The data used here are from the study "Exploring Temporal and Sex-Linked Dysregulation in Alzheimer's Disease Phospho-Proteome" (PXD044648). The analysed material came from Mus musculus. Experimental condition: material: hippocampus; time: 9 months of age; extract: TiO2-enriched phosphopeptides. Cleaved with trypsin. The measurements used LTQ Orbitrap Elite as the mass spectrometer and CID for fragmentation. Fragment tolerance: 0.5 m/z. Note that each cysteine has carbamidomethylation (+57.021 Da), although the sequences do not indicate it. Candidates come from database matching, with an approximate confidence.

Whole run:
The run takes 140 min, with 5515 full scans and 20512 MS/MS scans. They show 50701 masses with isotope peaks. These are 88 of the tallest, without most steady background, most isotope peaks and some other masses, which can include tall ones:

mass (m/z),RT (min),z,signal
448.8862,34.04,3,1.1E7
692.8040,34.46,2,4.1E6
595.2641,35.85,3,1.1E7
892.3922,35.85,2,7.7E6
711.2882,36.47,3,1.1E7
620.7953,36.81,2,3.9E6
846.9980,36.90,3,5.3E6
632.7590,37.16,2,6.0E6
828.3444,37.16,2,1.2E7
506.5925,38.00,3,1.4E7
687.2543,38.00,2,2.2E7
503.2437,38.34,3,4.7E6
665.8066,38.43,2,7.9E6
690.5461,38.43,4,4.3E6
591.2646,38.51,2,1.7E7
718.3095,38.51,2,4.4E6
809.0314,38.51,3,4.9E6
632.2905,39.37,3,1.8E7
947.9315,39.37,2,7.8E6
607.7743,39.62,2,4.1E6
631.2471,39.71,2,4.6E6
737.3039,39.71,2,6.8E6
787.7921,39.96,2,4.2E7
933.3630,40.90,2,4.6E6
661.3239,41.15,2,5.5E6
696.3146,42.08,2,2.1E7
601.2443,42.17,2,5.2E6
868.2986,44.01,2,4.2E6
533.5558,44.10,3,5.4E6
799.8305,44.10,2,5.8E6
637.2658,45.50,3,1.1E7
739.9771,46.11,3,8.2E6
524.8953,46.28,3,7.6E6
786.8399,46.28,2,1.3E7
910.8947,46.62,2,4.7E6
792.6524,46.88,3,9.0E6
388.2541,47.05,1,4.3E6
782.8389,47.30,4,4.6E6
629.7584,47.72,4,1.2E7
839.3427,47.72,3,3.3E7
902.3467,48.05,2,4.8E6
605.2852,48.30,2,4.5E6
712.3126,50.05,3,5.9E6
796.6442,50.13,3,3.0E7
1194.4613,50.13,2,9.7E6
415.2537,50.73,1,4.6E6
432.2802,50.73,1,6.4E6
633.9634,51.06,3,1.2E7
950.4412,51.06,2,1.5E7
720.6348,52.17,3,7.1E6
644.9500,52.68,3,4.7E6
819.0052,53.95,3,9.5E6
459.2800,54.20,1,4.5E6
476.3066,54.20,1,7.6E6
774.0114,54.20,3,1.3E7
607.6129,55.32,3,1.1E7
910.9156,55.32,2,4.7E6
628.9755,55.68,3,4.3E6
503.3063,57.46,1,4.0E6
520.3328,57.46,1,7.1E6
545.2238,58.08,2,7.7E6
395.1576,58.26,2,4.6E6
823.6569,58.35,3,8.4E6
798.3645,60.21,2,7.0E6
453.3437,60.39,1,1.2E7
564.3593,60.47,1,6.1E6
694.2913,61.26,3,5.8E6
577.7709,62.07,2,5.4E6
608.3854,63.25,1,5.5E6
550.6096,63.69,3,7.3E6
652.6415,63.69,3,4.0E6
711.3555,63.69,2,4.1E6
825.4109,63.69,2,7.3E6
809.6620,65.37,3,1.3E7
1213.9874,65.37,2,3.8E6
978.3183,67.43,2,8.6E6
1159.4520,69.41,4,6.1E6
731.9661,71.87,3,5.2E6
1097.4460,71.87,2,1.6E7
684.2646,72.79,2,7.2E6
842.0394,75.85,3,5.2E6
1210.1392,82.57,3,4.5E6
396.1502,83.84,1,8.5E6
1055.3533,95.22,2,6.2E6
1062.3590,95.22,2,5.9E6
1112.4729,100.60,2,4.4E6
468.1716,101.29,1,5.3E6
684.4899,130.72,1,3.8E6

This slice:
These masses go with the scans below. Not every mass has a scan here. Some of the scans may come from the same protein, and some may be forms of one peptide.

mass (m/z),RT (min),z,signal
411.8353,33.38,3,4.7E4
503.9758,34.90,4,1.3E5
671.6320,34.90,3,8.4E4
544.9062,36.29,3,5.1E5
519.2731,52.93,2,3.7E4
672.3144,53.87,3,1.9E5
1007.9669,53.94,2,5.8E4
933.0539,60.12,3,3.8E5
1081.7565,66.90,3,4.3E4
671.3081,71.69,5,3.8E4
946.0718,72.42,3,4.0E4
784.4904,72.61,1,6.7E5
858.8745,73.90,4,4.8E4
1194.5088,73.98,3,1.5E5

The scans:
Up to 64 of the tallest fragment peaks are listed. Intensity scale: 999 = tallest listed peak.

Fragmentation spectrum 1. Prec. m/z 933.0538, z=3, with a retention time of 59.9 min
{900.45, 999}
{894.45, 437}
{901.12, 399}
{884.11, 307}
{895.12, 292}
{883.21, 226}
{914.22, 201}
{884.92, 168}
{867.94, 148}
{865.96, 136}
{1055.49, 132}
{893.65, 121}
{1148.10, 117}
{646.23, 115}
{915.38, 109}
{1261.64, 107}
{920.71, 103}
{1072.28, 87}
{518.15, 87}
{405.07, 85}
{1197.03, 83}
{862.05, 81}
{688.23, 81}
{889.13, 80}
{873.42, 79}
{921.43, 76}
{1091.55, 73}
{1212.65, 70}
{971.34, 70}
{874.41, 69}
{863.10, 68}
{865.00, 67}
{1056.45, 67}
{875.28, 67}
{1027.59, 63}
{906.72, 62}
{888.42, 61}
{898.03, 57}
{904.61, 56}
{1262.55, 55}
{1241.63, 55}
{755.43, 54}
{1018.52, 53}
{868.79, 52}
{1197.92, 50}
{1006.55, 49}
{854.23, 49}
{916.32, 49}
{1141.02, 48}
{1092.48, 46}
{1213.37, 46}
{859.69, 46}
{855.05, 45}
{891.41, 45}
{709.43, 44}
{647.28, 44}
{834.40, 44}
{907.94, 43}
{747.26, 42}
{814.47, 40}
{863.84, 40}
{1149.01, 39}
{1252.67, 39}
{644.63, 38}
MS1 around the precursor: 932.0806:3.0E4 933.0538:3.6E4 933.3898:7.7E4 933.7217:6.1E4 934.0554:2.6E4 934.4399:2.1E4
Explained peaks: 405.07 (y3+), 518.15 (y4+), 644.63 (y12++), 646.23 (y6+), 647.28 (y6+ iso1), 688.23 (b6+), 747.26 (y7+), 814.47 (b15-H3PO4++), 865.96 (y23+++), 873.42 (y9-H3PO4+), 893.65 (b17-H3PO4++), 900.45 (precursor-H3PO4+++), 914.22 (y8+ or b16++), 971.34 (y9+), 1027.59 (b19-H3PO4++), 1055.49 (y19++), 1072.28 (y10+), 1091.55 (b21-H3PO4++), 1148.10 (b22-H3PO4++), 1197.03 (b22++), 1212.65 (b23-H3PO4++), 1241.63 (y22++), 1261.64 (b23++)
Rank 1: SDISERPS[Phospho]VDDVESETGS[Phospho]TGALETR
Posterior probability: 30%
Competing matches: SDISERPS[Phospho]VDDVESET[Phospho]GSTGALETR (25%); SDISERPSVDDVES[Phospho]ET[Phospho]GSTGALETR (20%); SDISERPS[Phospho]VDDVES[Phospho]ETGSTGALETR (10%)
Too few site-determining ions to place the modification firmly.

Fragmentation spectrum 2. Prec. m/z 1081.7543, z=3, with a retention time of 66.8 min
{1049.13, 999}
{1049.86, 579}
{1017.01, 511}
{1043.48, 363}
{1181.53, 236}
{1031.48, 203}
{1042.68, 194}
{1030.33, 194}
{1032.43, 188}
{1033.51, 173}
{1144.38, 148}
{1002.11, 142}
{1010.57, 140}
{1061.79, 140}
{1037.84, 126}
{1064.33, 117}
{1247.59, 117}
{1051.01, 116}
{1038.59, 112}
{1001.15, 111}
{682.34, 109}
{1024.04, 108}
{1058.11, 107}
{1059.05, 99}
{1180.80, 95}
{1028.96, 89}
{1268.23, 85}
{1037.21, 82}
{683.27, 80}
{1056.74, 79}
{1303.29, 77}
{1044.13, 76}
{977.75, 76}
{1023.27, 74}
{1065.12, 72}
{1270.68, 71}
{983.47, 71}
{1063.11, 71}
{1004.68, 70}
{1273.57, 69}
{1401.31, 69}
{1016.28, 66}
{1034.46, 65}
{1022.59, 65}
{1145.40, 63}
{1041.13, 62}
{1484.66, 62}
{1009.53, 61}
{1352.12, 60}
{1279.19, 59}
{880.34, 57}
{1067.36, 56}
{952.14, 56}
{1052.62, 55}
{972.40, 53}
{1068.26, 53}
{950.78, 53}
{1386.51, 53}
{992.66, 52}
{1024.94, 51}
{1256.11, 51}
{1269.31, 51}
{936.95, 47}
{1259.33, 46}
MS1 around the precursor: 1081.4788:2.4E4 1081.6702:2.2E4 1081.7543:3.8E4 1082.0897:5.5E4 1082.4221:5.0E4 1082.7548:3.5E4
Explained peaks: 880.34 (b15-H3PO4++), 936.95 (b16-H3PO4++), 1017.01 (y18-H3PO4++), 1030.33 (y9+), 1043.48 (y26+++), 1049.13 (precursor-H3PO4+++), 1144.38 (y10+), 1145.40 (y10+ iso1), 1247.59 (b21-H2O++), 1273.57 (y11+), 1401.31 (y24-H3PO4++)
Rank 1: DNDDDQS[Phospho]DKGT[Phospho]YTIELENPNSEEVEAR
Posterior probability: 30%
Competing matches: DNDDDQS[Phospho]DKGTYT[Phospho]IELENPNSEEVEAR (20%); DNDDDQSDKGT[Phospho]YT[Phospho]IELENPNSEEVEAR (15%); DNDDDQSDKGTY[Phospho]T[Phospho]IELENPNSEEVEAR (10%)
Too few site-determining ions to place the modification firmly.

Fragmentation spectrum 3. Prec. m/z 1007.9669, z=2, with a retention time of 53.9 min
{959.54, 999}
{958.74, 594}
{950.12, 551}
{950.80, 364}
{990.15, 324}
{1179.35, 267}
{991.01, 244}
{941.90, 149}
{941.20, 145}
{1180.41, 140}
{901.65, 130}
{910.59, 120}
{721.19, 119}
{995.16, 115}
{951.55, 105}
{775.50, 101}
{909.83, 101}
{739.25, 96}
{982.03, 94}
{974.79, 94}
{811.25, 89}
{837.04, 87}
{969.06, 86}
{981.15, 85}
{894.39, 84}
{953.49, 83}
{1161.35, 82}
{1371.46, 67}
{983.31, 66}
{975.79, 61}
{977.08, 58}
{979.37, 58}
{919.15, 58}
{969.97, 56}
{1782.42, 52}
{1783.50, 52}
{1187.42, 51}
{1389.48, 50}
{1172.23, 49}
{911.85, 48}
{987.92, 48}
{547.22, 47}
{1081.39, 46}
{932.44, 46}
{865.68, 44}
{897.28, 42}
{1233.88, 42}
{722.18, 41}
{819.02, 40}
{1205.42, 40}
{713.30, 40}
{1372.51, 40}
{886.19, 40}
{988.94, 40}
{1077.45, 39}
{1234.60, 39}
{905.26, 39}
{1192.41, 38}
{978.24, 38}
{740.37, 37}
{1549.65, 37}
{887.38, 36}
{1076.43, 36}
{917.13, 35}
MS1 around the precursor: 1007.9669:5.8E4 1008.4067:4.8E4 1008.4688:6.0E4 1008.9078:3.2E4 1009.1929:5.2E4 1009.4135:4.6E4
Explained peaks: 740.37 (b8-H3PO4+), 775.50 (y14++), 894.39 (y16++), 941.90 (y17-H2O++), 950.80 (y17++), 958.74 (precursor-H3PO4++), 979.37 (y8+), 1076.43 (y9+), 1192.41 (b11+), 1549.65 (y14+)
Rank 1: NLGT[Phospho]PTSSTPRPSIT[Phospho]PTK
Posterior probability: 45%
Competing matches: NLGT[Phospho]PTSSTPRPS[Phospho]ITPTK (20%); NLGT[Phospho]PTSSTPRPSITPT[Phospho]K (10%)
Too few site-determining ions to place the modification firmly.

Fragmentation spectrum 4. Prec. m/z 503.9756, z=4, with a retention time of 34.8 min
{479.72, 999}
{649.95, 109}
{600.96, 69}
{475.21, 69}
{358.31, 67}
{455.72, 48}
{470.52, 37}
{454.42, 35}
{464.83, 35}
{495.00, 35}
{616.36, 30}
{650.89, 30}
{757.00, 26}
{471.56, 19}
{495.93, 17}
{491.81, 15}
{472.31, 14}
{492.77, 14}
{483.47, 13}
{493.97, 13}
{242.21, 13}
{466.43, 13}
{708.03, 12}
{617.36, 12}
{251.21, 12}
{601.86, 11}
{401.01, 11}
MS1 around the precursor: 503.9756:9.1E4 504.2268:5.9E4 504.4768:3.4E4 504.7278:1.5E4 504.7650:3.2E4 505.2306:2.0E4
Explained peaks: 479.72 (precursor-H3PO4++++), 616.36 (y5+), 617.36 (y5+ iso1), 649.95 (y11++ or b11++), 757.00 (b13++)
Rank 1: REGKEDEAS[Phospho]TDVDEKPK
Posterior probability: 85%
Competing matches: REGKEDEAST[Phospho]DVDEKPK (5%)
Too few site-determining ions to place the modification firmly.

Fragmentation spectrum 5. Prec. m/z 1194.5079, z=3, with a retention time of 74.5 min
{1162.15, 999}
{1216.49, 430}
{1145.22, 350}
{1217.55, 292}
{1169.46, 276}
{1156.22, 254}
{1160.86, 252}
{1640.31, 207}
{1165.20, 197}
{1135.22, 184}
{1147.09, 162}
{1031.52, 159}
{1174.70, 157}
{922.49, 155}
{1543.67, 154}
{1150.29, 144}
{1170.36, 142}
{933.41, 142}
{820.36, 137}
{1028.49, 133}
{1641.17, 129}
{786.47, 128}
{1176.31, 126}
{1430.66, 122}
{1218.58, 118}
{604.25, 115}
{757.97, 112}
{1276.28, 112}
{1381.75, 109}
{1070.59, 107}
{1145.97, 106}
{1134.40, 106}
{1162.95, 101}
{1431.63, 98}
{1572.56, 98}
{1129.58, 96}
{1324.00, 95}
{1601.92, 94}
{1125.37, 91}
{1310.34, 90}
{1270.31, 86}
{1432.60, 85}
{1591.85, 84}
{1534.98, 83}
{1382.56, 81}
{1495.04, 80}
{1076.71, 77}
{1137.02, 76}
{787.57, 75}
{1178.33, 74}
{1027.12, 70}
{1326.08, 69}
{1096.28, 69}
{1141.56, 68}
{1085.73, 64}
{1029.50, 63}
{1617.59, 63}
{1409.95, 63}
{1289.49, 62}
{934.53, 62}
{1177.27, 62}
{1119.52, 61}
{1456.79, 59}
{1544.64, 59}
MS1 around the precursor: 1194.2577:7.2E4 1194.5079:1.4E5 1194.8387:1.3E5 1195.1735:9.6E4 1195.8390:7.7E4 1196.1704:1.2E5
Explained peaks: 604.25 (y5+), 786.47 (b14++), 820.36 (y7+), 922.49 (y16++), 933.41 (y8+), 934.53 (y8+ iso1), 1027.12 (b19-H3PO4++), 1031.52 (b9+), 1147.09 (y20++), 1162.15 (precursor-H3PO4+++), 1174.70 (b21-H2O++), 1216.49 (y10+), 1217.55 (y10+ iso1), 1276.28 (y22++ or b23-H3PO4++), 1289.49 (b11+), 1381.75 (b24++ or y25-H3PO4++), 1430.66 (y25++), 1431.63 (y12+), 1432.60 (y12+ iso1), 1543.67 (y27++ or y13-NH3+), 1617.59 (y14+), 1640.31 (b29++)
Rank 1: GKET[Phospho]PEPLVEEGPQS[Phospho]PEGESQPWLTDDADQR
Posterior probability: 99%

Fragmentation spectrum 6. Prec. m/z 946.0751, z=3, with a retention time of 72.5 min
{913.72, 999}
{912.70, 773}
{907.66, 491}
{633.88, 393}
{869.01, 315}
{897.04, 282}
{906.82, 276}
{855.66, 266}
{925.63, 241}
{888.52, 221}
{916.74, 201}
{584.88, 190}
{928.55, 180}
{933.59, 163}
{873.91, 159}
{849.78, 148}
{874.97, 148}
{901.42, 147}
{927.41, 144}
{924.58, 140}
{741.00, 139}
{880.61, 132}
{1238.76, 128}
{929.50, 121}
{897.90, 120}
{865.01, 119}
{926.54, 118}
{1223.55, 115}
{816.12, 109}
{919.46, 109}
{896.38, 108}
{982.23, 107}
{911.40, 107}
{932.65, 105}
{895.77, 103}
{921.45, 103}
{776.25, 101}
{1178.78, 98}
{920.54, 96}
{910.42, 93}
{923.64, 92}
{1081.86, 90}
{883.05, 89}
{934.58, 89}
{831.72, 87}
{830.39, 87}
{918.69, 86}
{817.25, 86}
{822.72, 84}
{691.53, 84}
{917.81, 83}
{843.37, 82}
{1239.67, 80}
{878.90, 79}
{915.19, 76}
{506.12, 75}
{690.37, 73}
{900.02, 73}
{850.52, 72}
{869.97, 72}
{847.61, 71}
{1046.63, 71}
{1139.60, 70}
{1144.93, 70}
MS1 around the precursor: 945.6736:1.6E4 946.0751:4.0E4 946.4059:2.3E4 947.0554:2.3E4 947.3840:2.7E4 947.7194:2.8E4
Explained peaks: 506.12 (y4+), 633.88 (y11++), 690.37 (y12++), 741.00 (y13++), 776.25 (b8-H3PO4+ or y14++), 869.01 (y16++), 912.70 (b18++), 913.72 (precursor-H3PO4+++), 925.63 (y17++), 982.23 (y18++), 1046.63 (y19++)
Rank 1: S[Phospho]SSCGDAELLGQATLPVGS[Phospho]PSRPM[Oxidation]SR
Posterior probability: 25%
Competing matches: SSS[Phospho]CGDAELLGQATLPVGS[Phospho]PSRPM[Oxidation]SR (20%); SS[Phospho]SCGDAELLGQATLPVGS[Phospho]PSRPM[Oxidation]SR (20%); S[Phospho]SSCGDAELLGQATLPVGSPS[Phospho]RPM[Oxidation]SR (10%)
Too few site-determining ions to place the modification firmly.

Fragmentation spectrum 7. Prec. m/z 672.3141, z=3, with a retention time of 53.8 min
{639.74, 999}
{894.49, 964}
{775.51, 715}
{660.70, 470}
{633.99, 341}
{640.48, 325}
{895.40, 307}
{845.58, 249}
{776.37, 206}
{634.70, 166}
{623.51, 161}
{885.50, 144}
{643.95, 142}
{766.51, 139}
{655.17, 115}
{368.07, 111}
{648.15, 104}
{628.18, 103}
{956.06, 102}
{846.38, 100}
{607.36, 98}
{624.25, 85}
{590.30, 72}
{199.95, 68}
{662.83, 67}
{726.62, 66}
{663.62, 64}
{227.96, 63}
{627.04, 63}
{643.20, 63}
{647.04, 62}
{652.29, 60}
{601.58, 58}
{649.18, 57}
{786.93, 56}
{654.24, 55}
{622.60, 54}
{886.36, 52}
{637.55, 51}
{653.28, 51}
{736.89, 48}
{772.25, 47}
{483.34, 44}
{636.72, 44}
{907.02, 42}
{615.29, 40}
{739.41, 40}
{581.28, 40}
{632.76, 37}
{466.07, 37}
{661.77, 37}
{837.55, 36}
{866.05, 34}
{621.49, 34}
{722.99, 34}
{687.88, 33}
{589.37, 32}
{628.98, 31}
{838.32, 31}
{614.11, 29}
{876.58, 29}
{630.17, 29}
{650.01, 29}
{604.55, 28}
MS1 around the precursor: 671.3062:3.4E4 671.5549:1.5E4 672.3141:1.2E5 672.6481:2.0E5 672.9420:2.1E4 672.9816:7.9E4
Explained peaks: 368.07 (b4-H3PO4+), 466.07 (b4+), 589.37 (y10++), 628.18 (y6-H3PO4+), 634.70 (y17+++), 639.74 (precursor-H3PO4+++), 766.51 (y14-H2O++), 775.51 (y14++), 786.93 (b15-H3PO4++), 845.58 (y16-H3PO4++), 866.05 (y15++), 885.50 (y16-H2O++), 894.49 (y16++)
Rank 1: NLGT[Phospho]PTSSTPRPSIT[Phospho]PTK
Posterior probability: 50%
Competing matches: NLGT[Phospho]PTSST[Phospho]PRPSITPTK (25%); NLGT[Phospho]PTSSTPRPS[Phospho]ITPTK (10%)
Too few site-determining ions to place the modification firmly.

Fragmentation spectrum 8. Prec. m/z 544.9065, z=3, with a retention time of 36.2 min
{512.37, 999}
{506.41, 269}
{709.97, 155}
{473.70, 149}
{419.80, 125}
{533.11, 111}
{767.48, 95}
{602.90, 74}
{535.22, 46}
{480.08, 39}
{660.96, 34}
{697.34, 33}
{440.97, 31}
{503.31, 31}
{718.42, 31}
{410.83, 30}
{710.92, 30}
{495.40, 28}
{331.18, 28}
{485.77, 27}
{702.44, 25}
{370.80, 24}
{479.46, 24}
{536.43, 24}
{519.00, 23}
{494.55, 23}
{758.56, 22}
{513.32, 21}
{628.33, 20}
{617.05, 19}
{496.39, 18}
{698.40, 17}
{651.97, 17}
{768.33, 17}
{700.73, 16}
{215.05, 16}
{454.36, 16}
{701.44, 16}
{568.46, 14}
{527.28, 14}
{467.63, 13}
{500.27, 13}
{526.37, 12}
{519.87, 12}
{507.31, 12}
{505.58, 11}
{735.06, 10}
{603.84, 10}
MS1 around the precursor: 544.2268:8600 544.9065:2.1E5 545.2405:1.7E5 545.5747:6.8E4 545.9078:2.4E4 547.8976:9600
Explained peaks: 331.18 (y3+), 370.80 (y7-H3PO4++), 419.80 (y7++), 473.70 (y12+++), 503.31 (y8++), 512.37 (precursor-H3PO4+++), 602.90 (b11-H3PO4++), 628.33 (b6+), 660.96 (y12-H3PO4++), 697.34 (b7-H3PO4+), 698.40 (b7-H3PO4+ iso1), 709.97 (y12++), 718.42 (y13-H3PO4++), 767.48 (y13++)
Rank 1: VDGKLDS[Phospho]PSRS[Phospho]PSK
Posterior probability: 75%
Competing matches: VDGKLDS[Phospho]PS[Phospho]RSPSK (15%)
Too few site-determining ions to place the modification firmly.

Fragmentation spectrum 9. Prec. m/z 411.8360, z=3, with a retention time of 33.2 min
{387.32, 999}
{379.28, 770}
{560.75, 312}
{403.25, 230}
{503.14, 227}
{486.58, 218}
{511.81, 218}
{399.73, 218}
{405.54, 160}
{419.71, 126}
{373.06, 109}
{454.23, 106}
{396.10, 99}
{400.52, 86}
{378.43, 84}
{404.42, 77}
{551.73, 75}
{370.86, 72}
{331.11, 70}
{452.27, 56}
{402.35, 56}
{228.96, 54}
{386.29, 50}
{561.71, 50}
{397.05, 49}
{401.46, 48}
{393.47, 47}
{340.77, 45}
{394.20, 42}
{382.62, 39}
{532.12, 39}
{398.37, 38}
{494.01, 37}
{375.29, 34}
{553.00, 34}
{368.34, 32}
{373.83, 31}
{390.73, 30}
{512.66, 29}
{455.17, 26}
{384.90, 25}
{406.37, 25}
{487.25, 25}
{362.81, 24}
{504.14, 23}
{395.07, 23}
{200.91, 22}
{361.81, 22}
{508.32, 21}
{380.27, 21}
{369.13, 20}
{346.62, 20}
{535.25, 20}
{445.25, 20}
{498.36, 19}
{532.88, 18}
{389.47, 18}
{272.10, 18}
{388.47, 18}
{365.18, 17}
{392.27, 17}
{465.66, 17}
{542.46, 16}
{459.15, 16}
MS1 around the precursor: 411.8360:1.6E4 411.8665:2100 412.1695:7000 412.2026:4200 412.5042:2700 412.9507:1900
Explained peaks: 228.96 (b2+), 331.11 (y3+), 379.28 (precursor-H3PO4+++), 396.10 (b3+), 403.25 (b7-H3PO4++), 419.71 (y7++), 454.23 (y8-H3PO4++), 503.14 (y8++), 511.81 (y9-H3PO4++), 560.75 (y9++)
Rank 1: LDS[Phospho]PSRS[Phospho]PSK
Posterior probability: 80%
Competing matches: LDS[Phospho]PSRSPS[Phospho]K (5%); LDS[Phospho]PS[Phospho]RSPSK (5%)
Too few site-determining ions to place the modification firmly.

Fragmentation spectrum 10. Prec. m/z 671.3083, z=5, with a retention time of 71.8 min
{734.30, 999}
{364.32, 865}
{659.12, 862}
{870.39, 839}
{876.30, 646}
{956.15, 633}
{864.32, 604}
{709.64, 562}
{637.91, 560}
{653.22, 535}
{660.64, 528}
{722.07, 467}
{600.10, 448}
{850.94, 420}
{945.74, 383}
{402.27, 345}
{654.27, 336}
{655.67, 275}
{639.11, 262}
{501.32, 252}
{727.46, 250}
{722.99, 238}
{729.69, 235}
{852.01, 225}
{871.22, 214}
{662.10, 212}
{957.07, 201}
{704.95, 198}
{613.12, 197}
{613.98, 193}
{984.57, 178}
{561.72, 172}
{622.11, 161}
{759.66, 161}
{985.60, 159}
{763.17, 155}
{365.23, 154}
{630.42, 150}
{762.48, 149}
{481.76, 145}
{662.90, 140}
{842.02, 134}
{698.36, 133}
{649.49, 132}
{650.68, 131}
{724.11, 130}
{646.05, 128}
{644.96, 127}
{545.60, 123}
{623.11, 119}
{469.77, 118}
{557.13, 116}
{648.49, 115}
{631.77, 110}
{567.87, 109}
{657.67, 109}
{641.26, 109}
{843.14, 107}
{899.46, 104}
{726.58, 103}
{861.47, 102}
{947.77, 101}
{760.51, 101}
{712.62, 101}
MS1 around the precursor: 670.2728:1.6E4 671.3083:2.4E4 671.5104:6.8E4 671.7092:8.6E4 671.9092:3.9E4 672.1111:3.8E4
Explained peaks: 364.32 (y6++), 402.27 (y3+), 501.32 (y4+), 630.42 (y5+), 727.46 (y6+), 850.94 (b16++), 876.30 (b9+), 899.46 (b17++), 956.15 (b18++)
Rank 1: LDGETASDSES[Phospho]RAETAPLPTSVDDTPEVLNR
Posterior probability: 30%
Competing matches: LDGETAS[Phospho]DSESRAETAPLPTSVDDTPEVLNR (20%); LDGETASDS[Phospho]ESRAETAPLPTSVDDTPEVLNR (10%); LDGET[Phospho]ASDSESRAETAPLPTSVDDTPEVLNR (10%)
Too few site-determining ions to place the modification firmly.

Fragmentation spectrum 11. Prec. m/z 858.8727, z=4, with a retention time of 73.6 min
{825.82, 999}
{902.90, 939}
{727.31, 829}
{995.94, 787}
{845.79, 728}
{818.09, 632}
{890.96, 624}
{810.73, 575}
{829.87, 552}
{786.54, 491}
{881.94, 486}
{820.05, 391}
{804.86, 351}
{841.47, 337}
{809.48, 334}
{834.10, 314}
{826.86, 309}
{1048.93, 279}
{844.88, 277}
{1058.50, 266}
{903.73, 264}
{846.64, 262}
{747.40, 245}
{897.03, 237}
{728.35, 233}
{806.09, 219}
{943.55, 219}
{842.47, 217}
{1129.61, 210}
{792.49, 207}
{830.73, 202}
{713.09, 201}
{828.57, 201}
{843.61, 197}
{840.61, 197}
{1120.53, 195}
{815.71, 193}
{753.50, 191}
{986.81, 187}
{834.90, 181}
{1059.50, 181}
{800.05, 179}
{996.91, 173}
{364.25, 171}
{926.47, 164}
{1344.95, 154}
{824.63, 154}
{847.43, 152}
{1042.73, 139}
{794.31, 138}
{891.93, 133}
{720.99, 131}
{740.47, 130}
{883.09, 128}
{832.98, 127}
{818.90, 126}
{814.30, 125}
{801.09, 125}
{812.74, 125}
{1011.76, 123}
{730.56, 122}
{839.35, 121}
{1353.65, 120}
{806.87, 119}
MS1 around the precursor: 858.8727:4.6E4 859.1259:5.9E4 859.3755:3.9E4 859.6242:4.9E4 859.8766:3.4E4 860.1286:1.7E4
Explained peaks: 364.25 (y6++), 727.31 (y6+), 728.35 (y6+ iso1), 740.47 (b13++), 804.86 (b14++), 828.57 (y7+), 834.10 (precursor-H3PO4++++), 881.94 (b16-H2O++), 890.96 (b16++), 926.47 (y8-NH3+), 943.55 (y8+), 995.94 (b18++), 1058.50 (y9+), 1059.50 (y9+ iso1), 1129.61 (b21-H2O++), 1353.65 (b25++)
Rank 1: LDGETAS[Phospho]DSES[Phospho]RAETAPLPTSVDDTPEVLNR
Posterior probability: 20%
Competing matches: LDGETAS[Phospho]DS[Phospho]ESRAETAPLPTSVDDTPEVLNR (20%); LDGET[Phospho]ASDSES[Phospho]RAETAPLPTSVDDTPEVLNR (10%); LDGETASDS[Phospho]ES[Phospho]RAETAPLPTSVDDTPEVLNR (10%)
Too few site-determining ions to place the modification firmly.

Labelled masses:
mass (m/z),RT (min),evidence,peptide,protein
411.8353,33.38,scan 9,LDS[Phospho]PSRS[Phospho]PSK (site uncertain),C2cd2l
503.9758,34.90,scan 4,REGKEDEAS[Phospho]TDVDEKPK (site uncertain),Slc16a1
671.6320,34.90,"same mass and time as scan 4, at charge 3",REGKEDEAS[Phospho]TDVDEKPK (site uncertain),Slc16a1
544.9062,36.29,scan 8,VDGKLDS[Phospho]PSRS[Phospho]PSK (site uncertain),C2cd2l
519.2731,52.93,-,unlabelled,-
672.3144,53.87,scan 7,NLGT[Phospho]PTSSTPRPSIT[Phospho]PTK (site uncertain),C2cd2l
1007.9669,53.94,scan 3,NLGT[Phospho]PTSSTPRPSIT[Phospho]PTK (only a guess),"C2cd2l, if the peptide is right"
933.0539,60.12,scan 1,SDISERPS[Phospho]VDDVESETGS[Phospho]TGALETR (site uncertain),C2cd2l
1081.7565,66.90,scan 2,DNDDDQS[Phospho]DKGT[Phospho]YTIELENPNSEEVEAR (only a guess),"Cep170, if the peptide is right"
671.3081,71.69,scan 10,LDGETASDSES[Phospho]RAETAPLPTSVDDTPEVLNR (only a guess),"Cds2, if the peptide is right"
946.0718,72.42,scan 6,S[Phospho]SSCGDAELLGQATLPVGS[Phospho]PSRPM[Oxidation]SR (only a guess),"C2cd2l, if the peptide is right"
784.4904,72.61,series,"probably an ethoxylated polymer, one of a series 44.026 Da apart in neutral mass",-
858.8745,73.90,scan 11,LDGETAS[Phospho]DSES[Phospho]RAETAPLPTSVDDTPEVLNR (only a guess),"Cds2, if the peptide is right"
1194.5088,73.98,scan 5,GKET[Phospho]PEPLVEEGPQS[Phospho]PEGESQPWLTDDADQR,Cracd

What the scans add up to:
- Scans 1, 7, 8 and 9: 4 peptides of Phospholipid transfer protein C2CD2L (C2cd2l, Q80X80). These scans cover residues 414-431, 458-471 and 606-630 of its 706 residues. Scans 3 and 6 may belong here too.